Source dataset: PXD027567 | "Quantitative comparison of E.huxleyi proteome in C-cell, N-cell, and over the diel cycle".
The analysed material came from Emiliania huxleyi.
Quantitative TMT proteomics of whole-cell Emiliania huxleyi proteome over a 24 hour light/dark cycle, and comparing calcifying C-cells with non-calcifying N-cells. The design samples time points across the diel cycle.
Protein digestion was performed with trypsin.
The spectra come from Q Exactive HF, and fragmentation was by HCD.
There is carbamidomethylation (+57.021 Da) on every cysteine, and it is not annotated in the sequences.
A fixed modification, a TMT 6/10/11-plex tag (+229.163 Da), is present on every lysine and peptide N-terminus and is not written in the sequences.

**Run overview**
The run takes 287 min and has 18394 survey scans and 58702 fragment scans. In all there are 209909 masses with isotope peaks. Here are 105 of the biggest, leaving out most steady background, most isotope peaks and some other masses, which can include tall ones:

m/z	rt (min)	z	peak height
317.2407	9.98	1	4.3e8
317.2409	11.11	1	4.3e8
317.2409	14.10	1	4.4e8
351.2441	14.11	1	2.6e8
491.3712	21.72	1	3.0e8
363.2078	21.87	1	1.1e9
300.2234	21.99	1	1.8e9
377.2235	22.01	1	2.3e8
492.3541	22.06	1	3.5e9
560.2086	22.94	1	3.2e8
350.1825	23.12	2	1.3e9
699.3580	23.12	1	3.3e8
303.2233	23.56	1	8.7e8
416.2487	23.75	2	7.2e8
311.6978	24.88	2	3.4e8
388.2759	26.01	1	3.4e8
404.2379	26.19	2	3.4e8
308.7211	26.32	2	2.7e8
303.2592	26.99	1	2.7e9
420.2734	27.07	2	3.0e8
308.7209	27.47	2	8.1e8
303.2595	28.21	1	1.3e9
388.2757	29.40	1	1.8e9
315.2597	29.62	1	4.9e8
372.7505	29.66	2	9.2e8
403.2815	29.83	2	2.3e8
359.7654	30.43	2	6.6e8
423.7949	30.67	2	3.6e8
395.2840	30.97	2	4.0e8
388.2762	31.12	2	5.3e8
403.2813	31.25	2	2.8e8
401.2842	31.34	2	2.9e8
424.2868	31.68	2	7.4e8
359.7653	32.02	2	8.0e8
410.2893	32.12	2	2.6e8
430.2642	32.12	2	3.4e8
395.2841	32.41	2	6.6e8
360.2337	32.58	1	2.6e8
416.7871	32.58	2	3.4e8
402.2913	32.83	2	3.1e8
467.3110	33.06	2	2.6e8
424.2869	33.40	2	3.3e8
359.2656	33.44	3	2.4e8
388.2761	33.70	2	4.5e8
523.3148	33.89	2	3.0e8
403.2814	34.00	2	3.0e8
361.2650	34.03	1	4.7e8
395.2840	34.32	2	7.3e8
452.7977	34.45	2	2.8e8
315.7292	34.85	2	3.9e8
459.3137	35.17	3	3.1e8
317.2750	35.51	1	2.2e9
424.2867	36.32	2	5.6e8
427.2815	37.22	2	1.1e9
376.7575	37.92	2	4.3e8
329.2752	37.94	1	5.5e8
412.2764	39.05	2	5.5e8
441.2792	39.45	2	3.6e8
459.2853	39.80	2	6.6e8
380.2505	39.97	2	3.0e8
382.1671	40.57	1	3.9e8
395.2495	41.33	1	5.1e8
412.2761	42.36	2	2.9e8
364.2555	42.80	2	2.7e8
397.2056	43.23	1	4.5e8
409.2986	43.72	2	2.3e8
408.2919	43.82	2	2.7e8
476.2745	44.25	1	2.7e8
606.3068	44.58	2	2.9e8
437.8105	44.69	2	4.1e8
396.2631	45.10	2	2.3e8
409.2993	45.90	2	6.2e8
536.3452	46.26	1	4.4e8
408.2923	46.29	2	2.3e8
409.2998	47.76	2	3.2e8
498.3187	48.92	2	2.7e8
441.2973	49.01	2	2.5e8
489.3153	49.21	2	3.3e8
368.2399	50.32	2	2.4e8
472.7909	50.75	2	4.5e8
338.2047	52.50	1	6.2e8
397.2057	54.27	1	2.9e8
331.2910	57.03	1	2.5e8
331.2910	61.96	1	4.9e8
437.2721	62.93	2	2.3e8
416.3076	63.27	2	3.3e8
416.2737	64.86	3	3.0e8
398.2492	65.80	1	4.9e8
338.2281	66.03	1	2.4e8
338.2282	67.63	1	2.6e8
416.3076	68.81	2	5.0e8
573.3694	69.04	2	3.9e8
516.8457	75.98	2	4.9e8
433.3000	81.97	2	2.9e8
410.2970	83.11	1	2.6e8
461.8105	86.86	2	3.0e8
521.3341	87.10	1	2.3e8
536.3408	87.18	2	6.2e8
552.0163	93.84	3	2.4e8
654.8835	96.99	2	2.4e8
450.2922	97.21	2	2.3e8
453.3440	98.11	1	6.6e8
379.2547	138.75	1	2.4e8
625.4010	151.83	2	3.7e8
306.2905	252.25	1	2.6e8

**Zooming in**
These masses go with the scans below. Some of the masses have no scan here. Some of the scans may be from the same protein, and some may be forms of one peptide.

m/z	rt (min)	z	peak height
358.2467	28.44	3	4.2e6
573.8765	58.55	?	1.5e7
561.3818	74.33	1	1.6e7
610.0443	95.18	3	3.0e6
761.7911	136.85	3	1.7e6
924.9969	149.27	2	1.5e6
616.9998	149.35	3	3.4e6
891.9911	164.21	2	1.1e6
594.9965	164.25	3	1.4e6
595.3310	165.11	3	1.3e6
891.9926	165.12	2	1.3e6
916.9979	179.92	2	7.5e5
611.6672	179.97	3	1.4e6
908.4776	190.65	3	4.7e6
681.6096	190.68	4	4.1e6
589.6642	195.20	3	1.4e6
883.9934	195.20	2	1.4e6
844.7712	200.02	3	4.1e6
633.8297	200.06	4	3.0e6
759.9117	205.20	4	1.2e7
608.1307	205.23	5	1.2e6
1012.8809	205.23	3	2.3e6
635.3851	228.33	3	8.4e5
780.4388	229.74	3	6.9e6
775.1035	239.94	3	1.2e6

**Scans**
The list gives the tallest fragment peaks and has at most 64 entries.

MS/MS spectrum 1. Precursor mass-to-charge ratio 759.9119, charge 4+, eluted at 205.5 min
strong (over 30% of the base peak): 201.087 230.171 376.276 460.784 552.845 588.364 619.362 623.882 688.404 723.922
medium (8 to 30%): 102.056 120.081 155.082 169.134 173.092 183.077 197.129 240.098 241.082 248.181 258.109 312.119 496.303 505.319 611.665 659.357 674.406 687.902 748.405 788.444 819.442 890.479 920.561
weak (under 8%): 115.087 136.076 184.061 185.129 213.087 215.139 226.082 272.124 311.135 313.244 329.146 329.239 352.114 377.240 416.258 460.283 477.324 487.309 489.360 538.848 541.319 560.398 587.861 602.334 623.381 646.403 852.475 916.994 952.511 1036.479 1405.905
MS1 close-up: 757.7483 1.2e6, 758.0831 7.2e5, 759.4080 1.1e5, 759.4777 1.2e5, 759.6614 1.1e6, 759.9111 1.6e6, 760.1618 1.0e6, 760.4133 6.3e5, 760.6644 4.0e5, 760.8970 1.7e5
Identified fragments: y(1) at 376.276; y(2) at 505.319; y(3) at 619.362; y(4) at 748.405; y(5) at 819.442; y(6) at 890.479; b(1) at 377.240; b(4) at 920.561; b(4)^2 at 460.784; b(5)^2 at 496.303; b(6)^2 at 552.845; b(7)^2 at 588.364; b(8)^2 at 623.882; b(9)^2 at 688.404; b(10)^2 at 723.922; b(11)^2 at 788.444; b(12)^2 at 852.475; b(13)^2 at 916.994; b(14)^2 at 952.511; y(2)-H2O at 487.309; int. AE-CO at 173.092; int. AE-H2O at 183.077; int. AL at 185.129; int. AE at 201.087; int. EQ-H2O at 240.098; int. EQ at 258.109; int. AAE at 272.124; int. AEQ-H2O at 311.135; int. AEQ at 329.146; imm. E at 102.056; imm. F at 120.081; tag ion at 230.171
Peptide candidates:
1) FKADALAAEAEQEAEIAAENEK picked at isotope +1, probability 0.99
Source protein: ATP synthase subunit d, mitochondrial (EHUX00137_LOCUS23040, A0A7S3SNA4)

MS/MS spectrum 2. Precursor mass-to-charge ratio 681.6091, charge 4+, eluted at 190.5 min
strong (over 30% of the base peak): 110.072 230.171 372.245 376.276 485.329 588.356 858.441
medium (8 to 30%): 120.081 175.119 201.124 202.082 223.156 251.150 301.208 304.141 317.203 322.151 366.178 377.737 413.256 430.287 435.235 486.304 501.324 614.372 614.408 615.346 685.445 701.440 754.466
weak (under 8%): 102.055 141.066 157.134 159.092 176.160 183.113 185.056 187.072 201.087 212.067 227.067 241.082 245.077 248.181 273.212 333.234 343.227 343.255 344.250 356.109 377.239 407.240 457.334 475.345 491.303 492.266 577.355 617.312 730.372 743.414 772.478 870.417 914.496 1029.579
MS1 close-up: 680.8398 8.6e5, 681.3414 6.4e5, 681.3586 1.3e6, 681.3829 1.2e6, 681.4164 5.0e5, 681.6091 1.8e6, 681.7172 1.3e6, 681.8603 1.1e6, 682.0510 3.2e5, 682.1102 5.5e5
Identified fragments: y(1) at 376.276; y(2) at 491.303; y(3) at 588.356; y(4) at 701.440; b(1) at 301.208; b(2) at 372.245; b(3) at 485.329; b(4) at 614.372; b(5) at 743.414; b(6) at 858.441; a(1) at 273.212; a(2) at 344.250; a(3) at 457.334; int. IS-H2O at 183.113; int. IS at 201.124; int. SN at 202.082; int. HI-CO at 223.156; int. ED-H2O at 227.067; int. ED at 245.077; int. HI at 251.150; int. PSH-H2O at 304.141; int. PSH at 322.151; int. PSHI at 435.235; imm. E at 102.055; imm. H at 110.072; imm. W at 159.092; tag ion at 230.171
Peptide candidates:
1) AAIEEDISNNIWDPSHIPDK picked at isotope +1, probability 0.95
Source protein: ATP synthase subunit d, mitochondrial (EHUX00137_LOCUS23040, A0A7S3SNA4)

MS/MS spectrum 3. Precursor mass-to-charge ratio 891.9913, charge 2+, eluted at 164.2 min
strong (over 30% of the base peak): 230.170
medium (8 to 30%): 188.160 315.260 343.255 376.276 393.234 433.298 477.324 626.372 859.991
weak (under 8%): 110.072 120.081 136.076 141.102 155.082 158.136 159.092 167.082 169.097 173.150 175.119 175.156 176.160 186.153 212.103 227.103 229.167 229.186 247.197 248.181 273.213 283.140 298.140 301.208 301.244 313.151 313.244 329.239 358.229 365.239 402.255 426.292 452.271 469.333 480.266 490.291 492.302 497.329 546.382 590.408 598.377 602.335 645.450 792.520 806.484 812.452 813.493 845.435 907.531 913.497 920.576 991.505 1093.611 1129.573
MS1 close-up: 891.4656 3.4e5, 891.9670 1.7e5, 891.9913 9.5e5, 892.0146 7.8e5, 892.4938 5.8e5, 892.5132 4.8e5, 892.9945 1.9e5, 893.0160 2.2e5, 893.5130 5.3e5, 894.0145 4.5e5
Identified fragments: y(1) at 376.276; y(2) at 477.324; y(3) at 590.408; y(5) at 806.484; y(6) at 907.531; y(7) at 1093.611; b(1) at 343.255; b(2) at 490.291; b(2)-CH4SO at 426.292; b(3)-CH4SO at 497.329; b(4)-CH4SO at 626.372; b(5)-CH4SO at 812.452; b(6)-CH4SO at 913.497; b(8)-CH4SO at 1129.573; a(1) at 315.260; precursor-CH4SO^2 at 859.991; imm. W at 159.092; tag ion at 230.170
Peptide candidates:
1) LM(+15.99)AEWTSEITK, probability 0.99
Source protein: ATP synthase subunit d, mitochondrial (EHUX00137_LOCUS23040, A0A7S3SNA4)
Looks chimeric with: YSPSQAGAFVLGK, 2+, precursor 892.02. Ions: y(2) at 433.298; b(2) at 480.266; y(3) at 546.382; y(4) at 645.450; y(5) at 792.520; y(7) at 920.576; b(8) at 991.505

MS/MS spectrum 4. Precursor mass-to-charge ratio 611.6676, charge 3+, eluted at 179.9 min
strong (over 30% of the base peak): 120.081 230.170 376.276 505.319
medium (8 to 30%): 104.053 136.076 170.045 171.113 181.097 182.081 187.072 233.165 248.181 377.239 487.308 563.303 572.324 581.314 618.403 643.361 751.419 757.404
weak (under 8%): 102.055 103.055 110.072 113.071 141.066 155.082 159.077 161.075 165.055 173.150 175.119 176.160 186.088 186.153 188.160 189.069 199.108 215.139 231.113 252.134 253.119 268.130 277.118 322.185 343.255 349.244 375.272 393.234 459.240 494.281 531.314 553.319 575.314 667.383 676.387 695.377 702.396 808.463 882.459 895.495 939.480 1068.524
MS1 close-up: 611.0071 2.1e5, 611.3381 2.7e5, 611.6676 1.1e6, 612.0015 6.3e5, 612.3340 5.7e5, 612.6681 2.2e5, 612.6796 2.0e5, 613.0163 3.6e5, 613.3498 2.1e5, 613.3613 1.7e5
Identified fragments: y(1) at 376.276; y(2) at 505.319; y(3) at 618.403; b(1) at 393.234; b(2) at 494.281; b(3) at 581.314; b(5) at 751.419; b(6) at 882.459; b(7) at 939.480; b(8) at 1068.524; y(2)-H2O at 487.308; b(3)-H2O at 563.303; b(4)-H2O at 676.387; a(3) at 553.319; int. GE-CO at 159.077; int. GM-CO at 161.075; int. IG at 171.113; int. GE at 187.072; int. GM at 189.069; int. EF at 277.118; imm. E at 102.055; imm. M at 104.053; imm. F at 120.081; imm. Y at 136.076; tag ion at 230.170
Peptide candidates:
1) YTSIGMGEFIEK, probability 0.99
Source protein: ATP synthase subunit d, mitochondrial (EHUX00137_LOCUS23040, A0A7S3SNA4)

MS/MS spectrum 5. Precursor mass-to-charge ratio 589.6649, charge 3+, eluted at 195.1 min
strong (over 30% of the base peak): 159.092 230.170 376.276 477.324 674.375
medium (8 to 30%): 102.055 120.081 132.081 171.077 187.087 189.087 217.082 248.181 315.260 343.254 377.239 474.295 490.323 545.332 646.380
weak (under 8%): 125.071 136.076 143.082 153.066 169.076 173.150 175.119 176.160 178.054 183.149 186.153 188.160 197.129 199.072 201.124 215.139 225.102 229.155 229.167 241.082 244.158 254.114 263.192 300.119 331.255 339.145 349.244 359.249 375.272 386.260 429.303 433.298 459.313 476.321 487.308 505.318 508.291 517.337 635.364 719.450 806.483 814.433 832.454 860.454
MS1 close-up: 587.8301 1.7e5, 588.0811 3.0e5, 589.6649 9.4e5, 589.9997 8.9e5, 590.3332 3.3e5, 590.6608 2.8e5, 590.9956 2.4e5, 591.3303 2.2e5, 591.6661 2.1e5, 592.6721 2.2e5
Relative to scan 3, this peptide measures about 16.00 Da lighter. Recurring here: that scan's b(1), y(1), y(2) and y(5). Moved by the same mass: that scan's b(2) to 474.295.
Identified fragments: y(1) at 376.276; y(2) at 477.324; y(4) at 719.450; y(5) at 806.483; b(1) at 343.254; b(2) at 474.295; b(3) at 545.332; b(4) at 674.375; b(5) at 860.454; y(1)-NH3 at 359.249; y(2)-H2O at 459.313; a(1) at 315.260; a(3) at 517.337; a(4) at 646.380; a(5) at 832.454; int. TS-H2O at 171.077; int. TS at 189.087; int. IT-H2O at 197.129; int. SE-H2O at 199.072; int. IT at 215.139; int. SE at 217.082; imm. E at 102.055; imm. W at 159.092; tag ion at 230.170
Peptide candidates:
1) LMAEWTSEITK, probability 0.99
Source protein: ATP synthase subunit d, mitochondrial (EHUX00137_LOCUS23040, A0A7S3SNA4)

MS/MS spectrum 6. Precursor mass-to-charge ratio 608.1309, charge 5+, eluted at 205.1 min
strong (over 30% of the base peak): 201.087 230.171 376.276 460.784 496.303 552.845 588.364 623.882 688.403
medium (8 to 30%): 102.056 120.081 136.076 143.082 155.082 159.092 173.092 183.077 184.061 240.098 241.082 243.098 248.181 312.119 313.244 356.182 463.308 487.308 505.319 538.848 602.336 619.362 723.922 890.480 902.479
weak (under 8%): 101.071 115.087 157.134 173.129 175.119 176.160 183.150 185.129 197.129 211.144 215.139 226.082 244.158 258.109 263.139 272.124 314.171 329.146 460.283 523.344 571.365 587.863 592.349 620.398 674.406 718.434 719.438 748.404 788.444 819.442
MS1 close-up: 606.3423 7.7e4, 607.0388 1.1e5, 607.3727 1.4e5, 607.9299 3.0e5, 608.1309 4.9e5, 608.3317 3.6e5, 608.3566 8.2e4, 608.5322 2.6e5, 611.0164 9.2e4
Identified fragments: y(1) at 376.276; y(2) at 505.319; y(3) at 619.362; y(4) at 748.404; y(5) at 819.442; y(6) at 890.480; b(4)^2 at 460.784; b(5)^2 at 496.303; b(6)^2 at 552.845; b(7)^2 at 588.364; b(8)^2 at 623.882; b(9)^2 at 688.403; b(10)^2 at 723.922; b(11)^2 at 788.444; y(2)-H2O at 487.308; y(2)-H2O^2 at 244.158; int. AA-CO at 115.087; int. AA at 143.082; int. AL-CO at 157.134; int. AE-CO at 173.092; int. AE-H2O at 183.077; int. AL at 185.129; int. AE at 201.087; int. EQ-H2O at 240.098; int. EQ at 258.109; int. AAE at 272.124; int. AEI at 314.171; int. AEQ at 329.146; imm. Q at 101.071; imm. E at 102.056; imm. F at 120.081; tag ion at 230.171
Peptide candidates:
1) FKADALAAEAEQEAEIAAENEK picked at isotope +1, probability 0.99
Source protein: ATP synthase subunit d, mitochondrial (EHUX00137_LOCUS23040, A0A7S3SNA4)

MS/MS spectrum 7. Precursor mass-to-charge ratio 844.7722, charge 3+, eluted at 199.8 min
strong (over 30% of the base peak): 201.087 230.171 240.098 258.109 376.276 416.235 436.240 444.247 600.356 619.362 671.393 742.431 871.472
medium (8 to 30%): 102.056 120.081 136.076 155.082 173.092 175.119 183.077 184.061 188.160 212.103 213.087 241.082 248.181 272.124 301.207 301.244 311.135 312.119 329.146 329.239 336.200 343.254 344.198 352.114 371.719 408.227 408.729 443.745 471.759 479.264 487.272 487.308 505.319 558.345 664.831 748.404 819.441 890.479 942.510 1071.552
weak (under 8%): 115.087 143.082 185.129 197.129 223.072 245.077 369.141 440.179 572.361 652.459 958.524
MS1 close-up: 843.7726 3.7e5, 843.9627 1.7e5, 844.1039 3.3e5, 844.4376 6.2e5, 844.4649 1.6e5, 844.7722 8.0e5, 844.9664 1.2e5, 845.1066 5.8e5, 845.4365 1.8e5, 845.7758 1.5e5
Identified fragments: y(1) at 376.276; y(2) at 505.319; y(3) at 619.362; y(4) at 748.404; y(5) at 819.441; y(6) at 890.479; b(1) at 301.207; b(2) at 416.235; b(3) at 487.272; b(4) at 600.356; b(5) at 671.393; b(6) at 742.431; b(7) at 871.472; b(8) at 942.510; b(9) at 1071.552; y(2)-H2O at 487.308; a(4) at 572.361; int. AAE at 272.124; int. AEQ-H2O at 311.135; int. AEQ at 329.146; imm. E at 102.056; tag ion at 230.171
Peptide candidates:
1) ADALAAEAEQEAEIAAENEK picked at isotope +1, probability 0.99
Source protein: ATP synthase subunit d, mitochondrial (EHUX00137_LOCUS23040, A0A7S3SNA4)

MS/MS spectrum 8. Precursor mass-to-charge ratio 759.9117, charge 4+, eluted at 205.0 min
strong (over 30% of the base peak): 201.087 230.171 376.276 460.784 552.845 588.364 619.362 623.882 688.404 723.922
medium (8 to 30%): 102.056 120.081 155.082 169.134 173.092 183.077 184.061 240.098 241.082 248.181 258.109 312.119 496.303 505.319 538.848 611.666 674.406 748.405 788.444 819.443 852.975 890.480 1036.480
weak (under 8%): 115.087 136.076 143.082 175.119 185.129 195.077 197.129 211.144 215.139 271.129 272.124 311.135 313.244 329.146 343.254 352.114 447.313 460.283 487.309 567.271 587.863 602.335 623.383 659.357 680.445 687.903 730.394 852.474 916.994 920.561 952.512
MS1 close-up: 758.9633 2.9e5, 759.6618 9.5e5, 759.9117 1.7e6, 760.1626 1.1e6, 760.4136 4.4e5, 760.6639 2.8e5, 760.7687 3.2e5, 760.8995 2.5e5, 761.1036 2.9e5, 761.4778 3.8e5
Identified fragments: y(1) at 376.276; y(2) at 505.319; y(3) at 619.362; y(4) at 748.405; y(5) at 819.443; y(6) at 890.480; b(4) at 920.561; b(4)^2 at 460.784; b(5)^2 at 496.303; b(6)^2 at 552.845; b(7)^2 at 588.364; b(8)^2 at 623.882; b(9)^2 at 688.404; b(10)^2 at 723.922; b(11)^2 at 788.444; b(12)^2 at 852.474; b(13)^2 at 916.994; b(14)^2 at 952.512; y(2)-H2O at 487.309; y(4)-H2O at 730.394; int. AA-CO at 115.087; int. AA at 143.082; int. AE-CO at 173.092; int. AE-H2O at 183.077; int. AL at 185.129; int. AE at 201.087; int. EQ-H2O at 240.098; int. EQ at 258.109; int. AAE at 272.124; int. AEQ-H2O at 311.135; int. AEQ at 329.146; imm. E at 102.056; imm. F at 120.081; tag ion at 230.171; b(12)^2 iso1 at 852.975
Peptide candidates:
1) FKADALAAEAEQEAEIAAENEK picked at isotope +1, probability 0.99
Source protein: ATP synthase subunit d, mitochondrial (EHUX00137_LOCUS23040, A0A7S3SNA4)

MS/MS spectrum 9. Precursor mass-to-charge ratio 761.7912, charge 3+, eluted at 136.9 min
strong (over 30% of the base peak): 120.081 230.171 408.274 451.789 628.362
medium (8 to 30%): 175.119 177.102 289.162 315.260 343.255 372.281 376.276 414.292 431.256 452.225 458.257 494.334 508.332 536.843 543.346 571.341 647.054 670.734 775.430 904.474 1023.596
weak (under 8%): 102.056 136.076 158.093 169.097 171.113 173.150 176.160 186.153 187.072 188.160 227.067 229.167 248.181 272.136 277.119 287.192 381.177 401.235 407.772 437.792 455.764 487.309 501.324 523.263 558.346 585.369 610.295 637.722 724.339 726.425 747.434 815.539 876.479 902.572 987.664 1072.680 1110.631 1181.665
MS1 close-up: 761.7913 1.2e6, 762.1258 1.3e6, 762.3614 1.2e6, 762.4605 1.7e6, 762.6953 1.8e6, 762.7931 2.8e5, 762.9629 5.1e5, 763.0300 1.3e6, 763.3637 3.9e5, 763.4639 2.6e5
Identified fragments: b(1) at 343.255; b(3) at 815.539; b(3)^2 at 408.274; b(4) at 902.572; b(4)^2 at 451.789; b(5)^2 at 508.332; b(6) at 1072.680; b(6)^2 at 536.843; b(7)^2 at 585.369; a(1) at 315.260; int. PPAD at 381.177; int. KEA at 558.346; imm. E at 102.056; tag ion at 230.171
Peptide candidates:
1) IKDSIGPPADKEAIAA, probability 0.60
Source protein: ATP synthase subunit d, mitochondrial (EHUX00137_LOCUS23040, A0A7S3SNA4), if the peptide is right
Looks chimeric with: GGGGLGFELGEDQDNSAYNR, 3+, precursor 762.36. Ions: y(1) at 175.119; y(2) at 289.162; b(3) at 401.235; y(3) at 452.225; b(4) at 458.257; y(4) at 523.263; b(5) at 571.341; y(5) at 610.295; b(6) at 628.362; y(6) at 724.339; b(7) at 775.430; b(8) at 904.474

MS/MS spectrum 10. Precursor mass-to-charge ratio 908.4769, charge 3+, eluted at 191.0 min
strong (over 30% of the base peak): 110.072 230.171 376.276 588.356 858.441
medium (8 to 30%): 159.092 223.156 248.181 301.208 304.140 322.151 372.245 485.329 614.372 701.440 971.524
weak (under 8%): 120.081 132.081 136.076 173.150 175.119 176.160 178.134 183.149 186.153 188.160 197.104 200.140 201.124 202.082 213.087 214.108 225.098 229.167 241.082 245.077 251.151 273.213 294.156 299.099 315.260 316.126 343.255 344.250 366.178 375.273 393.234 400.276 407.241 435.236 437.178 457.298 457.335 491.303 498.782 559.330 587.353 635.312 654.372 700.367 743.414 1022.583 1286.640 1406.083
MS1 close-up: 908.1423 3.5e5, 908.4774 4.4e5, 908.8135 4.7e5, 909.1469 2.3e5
Identified fragments: y(1) at 376.276; y(2) at 491.303; y(3) at 588.356; y(4) at 701.440; y(7) at 1022.583; b(1) at 301.208; b(2) at 372.245; b(3) at 485.329; b(4) at 614.372; b(5) at 743.414; b(6) at 858.441; b(7) at 971.524; b(10) at 1286.640; a(1) at 273.213; a(2) at 344.250; a(3) at 457.335; int. SH-CO at 197.104; int. IS at 201.124; int. SN at 202.082; int. DP at 213.087; int. HI-CO at 223.156; int. SH at 225.098; int. ED at 245.077; int. HI at 251.151; int. PSH-H2O at 304.140; int. SNN at 316.126; int. PSH at 322.151; int. PSHI at 435.236; int. DPSH at 437.178; imm. H at 110.072; imm. W at 159.092; tag ion at 230.171
Peptide candidates:
1) AAIEEDISNNIWDPSHIPDK picked at isotope +1, probability 0.99
Source protein: ATP synthase subunit d, mitochondrial (EHUX00137_LOCUS23040, A0A7S3SNA4)

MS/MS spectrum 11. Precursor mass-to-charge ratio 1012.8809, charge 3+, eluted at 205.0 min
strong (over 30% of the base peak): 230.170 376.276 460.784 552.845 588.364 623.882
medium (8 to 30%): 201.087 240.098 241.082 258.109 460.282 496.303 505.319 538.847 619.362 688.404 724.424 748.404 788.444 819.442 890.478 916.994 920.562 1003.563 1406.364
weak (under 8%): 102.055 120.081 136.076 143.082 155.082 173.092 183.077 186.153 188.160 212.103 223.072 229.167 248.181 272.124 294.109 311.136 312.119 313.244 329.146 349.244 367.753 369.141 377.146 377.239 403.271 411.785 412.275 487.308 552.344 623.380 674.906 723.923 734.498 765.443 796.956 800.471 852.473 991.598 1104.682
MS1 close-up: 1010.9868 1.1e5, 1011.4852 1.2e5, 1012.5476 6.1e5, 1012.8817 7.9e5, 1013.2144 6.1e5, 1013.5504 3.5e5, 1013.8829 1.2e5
Identified fragments: y(1) at 376.276; y(2) at 505.319; y(3) at 619.362; y(4) at 748.404; y(5) at 819.442; y(6) at 890.478; y(7) at 1003.563; b(1) at 377.239; b(2) at 734.498; b(2)^2 at 367.753; b(3)^2 at 403.271; b(4) at 920.562; b(4)^2 at 460.784; b(5) at 991.598; b(5)^2 at 496.303; b(6) at 1104.682; b(6)^2 at 552.845; b(7)^2 at 588.364; b(8)^2 at 623.882; b(9)^2 at 688.404; b(10)^2 at 723.923; b(11)^2 at 788.444; b(12)^2 at 852.473; b(13)^2 at 916.994; y(2)-H2O at 487.308; a(1) at 349.244; int. AA at 143.082; int. AE-CO at 173.092; int. AE-H2O at 183.077; int. AE at 201.087; int. EQ-H2O at 240.098; int. EQ at 258.109; int. AAE at 272.124; int. AEQ-H2O at 311.136; int. AEQ at 329.146; imm. E at 102.055; imm. F at 120.081; tag ion at 230.170; b(10)^2 iso1 at 724.424
Peptide candidates:
1) FKADALAAEAEQEAEIAAENEK picked at isotope +1, probability 0.99
Source protein: ATP synthase subunit d, mitochondrial (EHUX00137_LOCUS23040, A0A7S3SNA4)

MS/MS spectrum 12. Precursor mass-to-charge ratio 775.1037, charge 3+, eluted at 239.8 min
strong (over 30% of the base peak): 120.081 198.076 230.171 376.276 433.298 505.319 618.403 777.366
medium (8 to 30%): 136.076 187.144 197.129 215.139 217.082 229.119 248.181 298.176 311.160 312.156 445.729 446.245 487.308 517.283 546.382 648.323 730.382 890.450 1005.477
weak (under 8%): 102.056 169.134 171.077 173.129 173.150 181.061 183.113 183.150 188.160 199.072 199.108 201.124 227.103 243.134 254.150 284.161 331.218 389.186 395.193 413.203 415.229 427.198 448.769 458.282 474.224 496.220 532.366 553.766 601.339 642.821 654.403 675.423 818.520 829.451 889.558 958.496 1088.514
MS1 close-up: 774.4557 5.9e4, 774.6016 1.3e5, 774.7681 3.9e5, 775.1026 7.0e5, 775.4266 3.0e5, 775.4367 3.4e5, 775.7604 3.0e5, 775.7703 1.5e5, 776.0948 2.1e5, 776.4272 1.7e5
Identified fragments: y(1) at 376.276; y(2) at 505.319; y(3) at 618.403; y(5) at 818.520; y(6) at 889.558; b(1) at 331.218; b(2) at 446.245; b(3) at 517.283; b(4) at 648.323; b(5) at 777.366; b(6) at 890.450; b(7) at 1005.477; y(2)-H2O at 487.308; b(8)-H2O at 1088.514; imm. E at 102.056; tag ion at 230.171
Peptide candidates:
1) TDAMEIDTLTIASILEK picked at isotope +1, probability 0.99
Source protein: ATP synthase subunit d, mitochondrial (EHUX00137_LOCUS23040, A0A7S3SNA4)

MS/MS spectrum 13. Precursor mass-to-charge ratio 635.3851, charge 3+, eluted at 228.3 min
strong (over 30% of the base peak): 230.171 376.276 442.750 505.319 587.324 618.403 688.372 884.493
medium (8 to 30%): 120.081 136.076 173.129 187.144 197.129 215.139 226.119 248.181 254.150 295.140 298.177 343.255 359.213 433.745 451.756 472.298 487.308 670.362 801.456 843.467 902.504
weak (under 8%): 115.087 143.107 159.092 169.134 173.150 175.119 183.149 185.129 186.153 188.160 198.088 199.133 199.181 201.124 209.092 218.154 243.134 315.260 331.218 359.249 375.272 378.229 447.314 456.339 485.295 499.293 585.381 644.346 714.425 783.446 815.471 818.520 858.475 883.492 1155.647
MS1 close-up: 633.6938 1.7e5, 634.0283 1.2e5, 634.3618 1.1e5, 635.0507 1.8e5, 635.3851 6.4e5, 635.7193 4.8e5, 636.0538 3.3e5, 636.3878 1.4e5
Identified fragments: y(1) at 376.276; y(2) at 505.319; y(3) at 618.403; y(5) at 818.520; b(1) at 359.213; b(2) at 472.298; b(3) at 587.324; b(4) at 688.372; b(5) at 801.456; b(6) at 902.504; y(1)-NH3 at 359.249; y(2)-H2O at 487.308; b(4)-H2O at 670.362; b(5)-H2O at 783.446; b(6)-H2O at 884.493; b(9)-H2O at 1155.647; a(1) at 331.218; int. SI-CO at 173.129; int. IA at 185.129; int. TL-CO at 187.144; int. TL-H2O at 197.129; int. SI at 201.124; int. TL at 215.139; int. LE at 243.134; tag ion at 230.171
Peptide candidates:
1) EIDTLTIASILEK, probability 0.99
Source protein: ATP synthase subunit d, mitochondrial (EHUX00137_LOCUS23040, A0A7S3SNA4)

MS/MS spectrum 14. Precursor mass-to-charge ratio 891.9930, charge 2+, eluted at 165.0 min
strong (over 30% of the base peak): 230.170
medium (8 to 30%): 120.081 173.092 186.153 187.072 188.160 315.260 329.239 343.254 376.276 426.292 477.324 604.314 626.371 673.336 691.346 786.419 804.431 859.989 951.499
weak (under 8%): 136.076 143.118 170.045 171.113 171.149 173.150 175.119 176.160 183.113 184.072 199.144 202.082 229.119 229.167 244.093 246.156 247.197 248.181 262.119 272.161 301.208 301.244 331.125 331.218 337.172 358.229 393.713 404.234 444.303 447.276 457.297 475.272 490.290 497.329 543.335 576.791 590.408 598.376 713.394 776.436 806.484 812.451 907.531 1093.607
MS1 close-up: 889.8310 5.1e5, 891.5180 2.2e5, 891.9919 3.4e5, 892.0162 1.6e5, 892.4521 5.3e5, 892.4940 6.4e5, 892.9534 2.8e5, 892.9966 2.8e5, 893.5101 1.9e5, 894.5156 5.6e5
Same precursor as scan 3. The peaks in common include scan 3's b(1), b(2), y(1), y(2), y(3), y(5), y(6) and y(7).
Identified fragments: y(1) at 376.276; y(2) at 477.324; y(3) at 590.408; y(5) at 806.484; y(6) at 907.531; y(7) at 1093.607; b(1) at 343.254; b(2) at 490.290; b(2)-CH4SO at 426.292; b(3)-CH4SO at 497.329; b(4)-CH4SO at 626.371; b(5)-CH4SO at 812.451; a(1) at 315.260; precursor-CH4SO^2 at 859.989; tag ion at 230.170
Peptide candidates:
1) LM(+15.99)AEWTSEITK, probability 0.99
Source protein: ATP synthase subunit d, mitochondrial (EHUX00137_LOCUS23040, A0A7S3SNA4)

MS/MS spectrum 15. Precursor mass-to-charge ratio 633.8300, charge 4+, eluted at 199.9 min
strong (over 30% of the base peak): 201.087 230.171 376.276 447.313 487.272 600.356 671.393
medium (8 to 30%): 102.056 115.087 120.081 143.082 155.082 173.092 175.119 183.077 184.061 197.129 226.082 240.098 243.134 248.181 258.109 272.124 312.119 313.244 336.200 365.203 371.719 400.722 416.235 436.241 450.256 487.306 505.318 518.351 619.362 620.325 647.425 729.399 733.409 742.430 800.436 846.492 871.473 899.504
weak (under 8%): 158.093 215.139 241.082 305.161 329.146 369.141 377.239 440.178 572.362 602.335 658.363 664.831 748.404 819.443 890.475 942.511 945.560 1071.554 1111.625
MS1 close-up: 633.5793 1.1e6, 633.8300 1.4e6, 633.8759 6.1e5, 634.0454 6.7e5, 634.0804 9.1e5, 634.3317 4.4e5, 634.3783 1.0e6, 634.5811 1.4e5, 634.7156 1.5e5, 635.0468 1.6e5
Identified fragments: y(1) at 376.276; y(2) at 505.318; y(3) at 619.362; y(4) at 748.404; y(5) at 819.443; y(6) at 890.475; b(2) at 416.235; b(3) at 487.272; b(4) at 600.356; b(5) at 671.393; b(6) at 742.430; b(7) at 871.473; b(8) at 942.511; b(9) at 1071.554; y(2)-H2O at 487.306; a(4) at 572.362; int. AAE at 272.124; int. AEQ at 329.146; imm. E at 102.056; tag ion at 230.171
Peptide candidates:
1) ADALAAEAEQEAEIAAENEK picked at isotope +1, probability 0.99
Source protein: ATP synthase subunit d, mitochondrial (EHUX00137_LOCUS23040, A0A7S3SNA4)

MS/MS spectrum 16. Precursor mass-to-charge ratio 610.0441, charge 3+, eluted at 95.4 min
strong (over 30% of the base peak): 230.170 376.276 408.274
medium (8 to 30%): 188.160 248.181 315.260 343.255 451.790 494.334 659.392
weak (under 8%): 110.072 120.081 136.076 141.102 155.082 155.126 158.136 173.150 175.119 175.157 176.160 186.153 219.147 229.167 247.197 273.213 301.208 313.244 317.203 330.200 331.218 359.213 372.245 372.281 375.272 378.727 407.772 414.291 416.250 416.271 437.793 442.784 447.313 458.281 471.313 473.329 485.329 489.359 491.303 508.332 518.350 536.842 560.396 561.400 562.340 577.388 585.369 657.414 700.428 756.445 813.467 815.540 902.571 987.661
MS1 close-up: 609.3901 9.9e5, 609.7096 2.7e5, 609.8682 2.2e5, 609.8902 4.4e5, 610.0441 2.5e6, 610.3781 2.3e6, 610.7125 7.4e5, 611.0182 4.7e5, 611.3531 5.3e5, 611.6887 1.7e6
Identified fragments: y(1) at 376.276; y(2) at 491.303; y(3) at 562.340; y(4) at 659.392; y(4)^2 at 330.200; y(5) at 756.445; y(5)^2 at 378.727; y(6) at 813.467; b(1) at 343.255; b(3) at 815.540; b(3)^2 at 408.274; b(4) at 902.571; b(4)^2 at 451.790; b(5)^2 at 508.332; b(6)^2 at 536.842; b(7)^2 at 585.369; b(4)-H2O^2 at 442.784; a(1) at 315.260; int. GP at 155.082; tag ion at 230.170
Peptide candidates:
1) IKDSIGPPADK, probability 0.99
Source protein: ATP synthase subunit d, mitochondrial (EHUX00137_LOCUS23040, A0A7S3SNA4)

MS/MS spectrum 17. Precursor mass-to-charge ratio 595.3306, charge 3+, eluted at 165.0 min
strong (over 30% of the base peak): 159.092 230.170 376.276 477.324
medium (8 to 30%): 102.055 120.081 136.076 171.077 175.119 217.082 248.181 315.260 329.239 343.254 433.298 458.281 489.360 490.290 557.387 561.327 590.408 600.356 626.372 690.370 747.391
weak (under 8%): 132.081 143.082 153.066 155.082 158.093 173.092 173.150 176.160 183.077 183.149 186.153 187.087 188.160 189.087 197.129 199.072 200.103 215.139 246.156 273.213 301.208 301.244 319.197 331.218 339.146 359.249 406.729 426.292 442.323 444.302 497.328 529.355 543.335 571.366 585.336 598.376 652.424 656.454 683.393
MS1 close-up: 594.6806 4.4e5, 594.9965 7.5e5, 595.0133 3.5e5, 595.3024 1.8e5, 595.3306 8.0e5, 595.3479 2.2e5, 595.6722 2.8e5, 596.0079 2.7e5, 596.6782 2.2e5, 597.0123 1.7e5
Identified fragments: y(1) at 376.276; y(2) at 477.324; y(3) at 590.408; b(1) at 343.254; b(2) at 490.290; b(3) at 561.327; b(4) at 690.370; y(1)-NH3 at 359.249; b(2)-CH4SO at 426.292; b(3)-CH4SO at 497.328; b(4)-CH4SO at 626.372; a(1) at 315.260; imm. E at 102.055; imm. W at 159.092; tag ion at 230.170
Peptide candidates:
1) LM(+15.99)AEWTSEITK picked at isotope +1, probability 0.99
Source protein: ATP synthase subunit d, mitochondrial (EHUX00137_LOCUS23040, A0A7S3SNA4)

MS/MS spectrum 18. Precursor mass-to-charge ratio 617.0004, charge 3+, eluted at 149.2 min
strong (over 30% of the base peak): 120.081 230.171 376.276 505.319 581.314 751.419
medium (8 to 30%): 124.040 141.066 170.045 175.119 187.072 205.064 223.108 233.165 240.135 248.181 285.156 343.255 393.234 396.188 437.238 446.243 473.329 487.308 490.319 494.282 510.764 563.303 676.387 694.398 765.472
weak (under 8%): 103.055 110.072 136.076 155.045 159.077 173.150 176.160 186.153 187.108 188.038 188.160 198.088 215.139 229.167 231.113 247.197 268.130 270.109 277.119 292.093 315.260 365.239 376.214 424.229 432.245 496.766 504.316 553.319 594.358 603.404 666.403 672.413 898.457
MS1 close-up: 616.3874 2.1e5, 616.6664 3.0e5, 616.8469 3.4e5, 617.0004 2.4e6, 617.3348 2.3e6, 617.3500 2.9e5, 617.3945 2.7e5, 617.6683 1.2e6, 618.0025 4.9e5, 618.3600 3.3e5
Compared with scan 4, this peptide measures about 16.00 Da heavier. The peaks in common include that scan's b(1), b(2), b(3), b(5), y(1) and y(2). Moved by the same mass: that scan's b(6) to 898.457.
Identified fragments: y(1) at 376.276; y(2) at 505.319; y(4) at 765.472; b(1) at 393.234; b(2) at 494.282; b(3) at 581.314; b(4) at 694.398; b(5) at 751.419; b(6) at 898.457; y(2)-H2O at 487.308; b(3)-H2O at 563.303; b(4)-H2O at 676.387; a(1) at 365.239; a(3) at 553.319; a(4) at 666.403; int. GE-CO at 159.077; int. GE at 187.072; int. GM(+15.99) at 205.064; int. EF at 277.119; imm. F at 120.081; imm. Y at 136.076; tag ion at 230.171
Peptide candidates:
1) YTSIGM(+15.99)GEFIEK, probability 0.99
Source protein: ATP synthase subunit d, mitochondrial (EHUX00137_LOCUS23040, A0A7S3SNA4)

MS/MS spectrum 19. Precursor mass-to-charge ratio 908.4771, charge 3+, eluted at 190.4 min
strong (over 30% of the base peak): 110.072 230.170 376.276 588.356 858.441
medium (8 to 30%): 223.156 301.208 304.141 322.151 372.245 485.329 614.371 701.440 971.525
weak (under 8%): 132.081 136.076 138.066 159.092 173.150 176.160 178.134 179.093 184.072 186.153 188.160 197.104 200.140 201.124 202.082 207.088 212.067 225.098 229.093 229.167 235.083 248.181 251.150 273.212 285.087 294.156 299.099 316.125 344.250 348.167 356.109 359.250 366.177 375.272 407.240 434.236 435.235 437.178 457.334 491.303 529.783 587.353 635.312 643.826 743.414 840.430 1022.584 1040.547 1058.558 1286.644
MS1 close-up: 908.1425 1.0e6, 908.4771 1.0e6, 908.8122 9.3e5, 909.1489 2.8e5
Identified fragments: y(1) at 376.276; y(2) at 491.303; y(3) at 588.356; y(4) at 701.440; y(7) at 1022.584; b(1) at 301.208; b(2) at 372.245; b(3) at 485.329; b(4) at 614.371; b(5) at 743.414; b(6) at 858.441; b(7) at 971.525; b(8) at 1058.558; b(10) at 1286.644; y(1)-NH3 at 359.250; b(6)-H2O at 840.430; b(8)-H2O at 1040.547; a(1) at 273.212; a(2) at 344.250; a(3) at 457.334; int. SN-H2O at 184.072; int. SH-CO at 197.104; int. IS at 201.124; int. SN at 202.082; int. SH-H2O at 207.088; int. HI-CO at 223.156; int. SH at 225.098; int. NN at 229.093; int. HI at 251.150; int. PSH-H2O at 304.141; int. SNN at 316.125; int. PSH at 322.151; int. PSHI at 435.235; int. DPSH at 437.178; imm. H at 110.072; imm. W at 159.092; tag ion at 230.170
Peptide candidates:
1) AAIEEDISNNIWDPSHIPDK picked at isotope +1, probability 0.99
Source protein: ATP synthase subunit d, mitochondrial (EHUX00137_LOCUS23040, A0A7S3SNA4)

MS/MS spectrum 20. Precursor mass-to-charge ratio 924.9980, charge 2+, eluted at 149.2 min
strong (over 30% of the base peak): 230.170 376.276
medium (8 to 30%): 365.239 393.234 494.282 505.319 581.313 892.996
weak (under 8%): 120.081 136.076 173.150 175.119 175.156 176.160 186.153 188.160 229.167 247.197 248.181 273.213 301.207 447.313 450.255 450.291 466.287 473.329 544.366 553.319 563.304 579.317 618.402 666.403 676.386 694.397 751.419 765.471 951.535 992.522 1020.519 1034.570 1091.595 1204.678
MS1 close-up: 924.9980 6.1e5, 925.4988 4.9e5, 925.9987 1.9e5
The same neutral mass as scan 18, in a different charge state and at about the same time. Recurring here: scan 18's b(1), b(2), b(3), b(4), b(5), y(1), y(2) and y(4).
Identified fragments: y(1) at 376.276; y(2) at 505.319; y(3) at 618.402; y(4) at 765.471; y(6) at 951.535; b(1) at 393.234; b(2) at 494.282; b(3) at 581.313; b(4) at 694.397; b(5) at 751.419; y(7)-CH4SO at 1034.570; y(8)-CH4SO at 1091.595; y(9)-CH4SO at 1204.678; b(3)-H2O at 563.304; b(4)-H2O at 676.386; b(8)-CH4SO at 1020.519; a(1) at 365.239; a(2) at 466.287; a(3) at 553.319; a(4) at 666.403; precursor-CH4SO^2 at 892.996; imm. F at 120.081; imm. Y at 136.076; tag ion at 230.170
Peptide candidates:
1) YTSIGM(+15.99)GEFIEK, probability 0.99
Source protein: ATP synthase subunit d, mitochondrial (EHUX00137_LOCUS23040, A0A7S3SNA4)

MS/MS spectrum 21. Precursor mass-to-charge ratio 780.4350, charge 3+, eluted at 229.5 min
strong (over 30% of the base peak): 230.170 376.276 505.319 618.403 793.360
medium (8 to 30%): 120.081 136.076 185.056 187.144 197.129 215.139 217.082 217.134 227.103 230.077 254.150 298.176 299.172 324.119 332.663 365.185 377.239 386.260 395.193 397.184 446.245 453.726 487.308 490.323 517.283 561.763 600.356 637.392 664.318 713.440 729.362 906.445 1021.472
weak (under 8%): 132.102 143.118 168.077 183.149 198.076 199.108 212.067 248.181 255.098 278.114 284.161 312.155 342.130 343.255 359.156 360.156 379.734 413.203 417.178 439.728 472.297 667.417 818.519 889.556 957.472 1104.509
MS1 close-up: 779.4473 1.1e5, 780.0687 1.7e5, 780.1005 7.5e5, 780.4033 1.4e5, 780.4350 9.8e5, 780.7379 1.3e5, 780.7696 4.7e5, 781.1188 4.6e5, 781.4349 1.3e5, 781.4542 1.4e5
Identified fragments: y(1) at 376.276; y(2) at 505.319; y(3) at 618.403; y(5) at 818.519; y(6) at 889.556; b(2) at 446.245; b(3) at 517.283; b(4) at 664.318; b(5) at 793.360; b(6) at 906.445; b(7) at 1021.472; y(2)-H2O at 487.308; b(5)-CH4SO at 729.362; b(7)-CH4SO at 957.472; b(8)-H2O at 1104.509; tag ion at 230.170
Peptide candidates:
1) TDAM(+15.99)EIDTLTIASILEK picked at isotope +1, probability 0.99
Source protein: ATP synthase subunit d, mitochondrial (EHUX00137_LOCUS23040, A0A7S3SNA4)

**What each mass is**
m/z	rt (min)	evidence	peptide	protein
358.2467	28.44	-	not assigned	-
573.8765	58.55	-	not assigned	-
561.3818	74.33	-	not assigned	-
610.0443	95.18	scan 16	IKDSIGPPADK	ATP synthase subunit d, mitochondrial (A0A7S3SNA4)
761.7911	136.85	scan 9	IKDSIGPPADKEAIAA (uncertain)	ATP synthase subunit d, mitochondrial (A0A7S3SNA4), if the peptide is right
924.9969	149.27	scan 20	YTSIGM(+15.99)GEFIEK	ATP synthase subunit d, mitochondrial (A0A7S3SNA4)
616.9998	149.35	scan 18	YTSIGM(+15.99)GEFIEK	ATP synthase subunit d, mitochondrial (A0A7S3SNA4)
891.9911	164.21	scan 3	LM(+15.99)AEWTSEITK	ATP synthase subunit d, mitochondrial (A0A7S3SNA4)
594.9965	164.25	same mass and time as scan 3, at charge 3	LM(+15.99)AEWTSEITK	ATP synthase subunit d, mitochondrial (A0A7S3SNA4)
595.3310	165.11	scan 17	LM(+15.99)AEWTSEITK picked at isotope +1	ATP synthase subunit d, mitochondrial (A0A7S3SNA4)
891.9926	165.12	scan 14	LM(+15.99)AEWTSEITK	ATP synthase subunit d, mitochondrial (A0A7S3SNA4)
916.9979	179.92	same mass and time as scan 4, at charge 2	YTSIGMGEFIEK	ATP synthase subunit d, mitochondrial (A0A7S3SNA4)
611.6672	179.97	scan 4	YTSIGMGEFIEK	ATP synthase subunit d, mitochondrial (A0A7S3SNA4)
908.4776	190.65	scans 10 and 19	AAIEEDISNNIWDPSHIPDK picked at isotope +1	ATP synthase subunit d, mitochondrial (A0A7S3SNA4)
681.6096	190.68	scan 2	AAIEEDISNNIWDPSHIPDK picked at isotope +1	ATP synthase subunit d, mitochondrial (A0A7S3SNA4)
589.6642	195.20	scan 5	LMAEWTSEITK	ATP synthase subunit d, mitochondrial (A0A7S3SNA4)
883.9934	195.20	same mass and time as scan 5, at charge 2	LMAEWTSEITK	ATP synthase subunit d, mitochondrial (A0A7S3SNA4)
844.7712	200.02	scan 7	ADALAAEAEQEAEIAAENEK picked at isotope +1	ATP synthase subunit d, mitochondrial (A0A7S3SNA4)
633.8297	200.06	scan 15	ADALAAEAEQEAEIAAENEK picked at isotope +1	ATP synthase subunit d, mitochondrial (A0A7S3SNA4)
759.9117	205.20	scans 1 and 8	FKADALAAEAEQEAEIAAENEK picked at isotope +1	ATP synthase subunit d, mitochondrial (A0A7S3SNA4)
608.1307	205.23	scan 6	FKADALAAEAEQEAEIAAENEK picked at isotope +1	ATP synthase subunit d, mitochondrial (A0A7S3SNA4)
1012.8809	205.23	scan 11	FKADALAAEAEQEAEIAAENEK picked at isotope +1	ATP synthase subunit d, mitochondrial (A0A7S3SNA4)
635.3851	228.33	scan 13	EIDTLTIASILEK	ATP synthase subunit d, mitochondrial (A0A7S3SNA4)
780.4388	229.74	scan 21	TDAM(+15.99)EIDTLTIASILEK picked at isotope +1	ATP synthase subunit d, mitochondrial (A0A7S3SNA4)
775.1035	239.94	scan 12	TDAMEIDTLTIASILEK picked at isotope +1	ATP synthase subunit d, mitochondrial (A0A7S3SNA4)

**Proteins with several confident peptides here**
- Scans 1, 2, 3, 4, 5, 6, 7, 8, 10, 11, 12, 13, 14, 15, 16, 17, 18, 19, 20 and 21: 8 peptides of ATP synthase subunit d, mitochondrial (EHUX00137_LOCUS23040, A0A7S3SNA4). These scans cover residues 118-162, 197-213 and 219-249 of its 254 residues. Scan 9 may belong here too.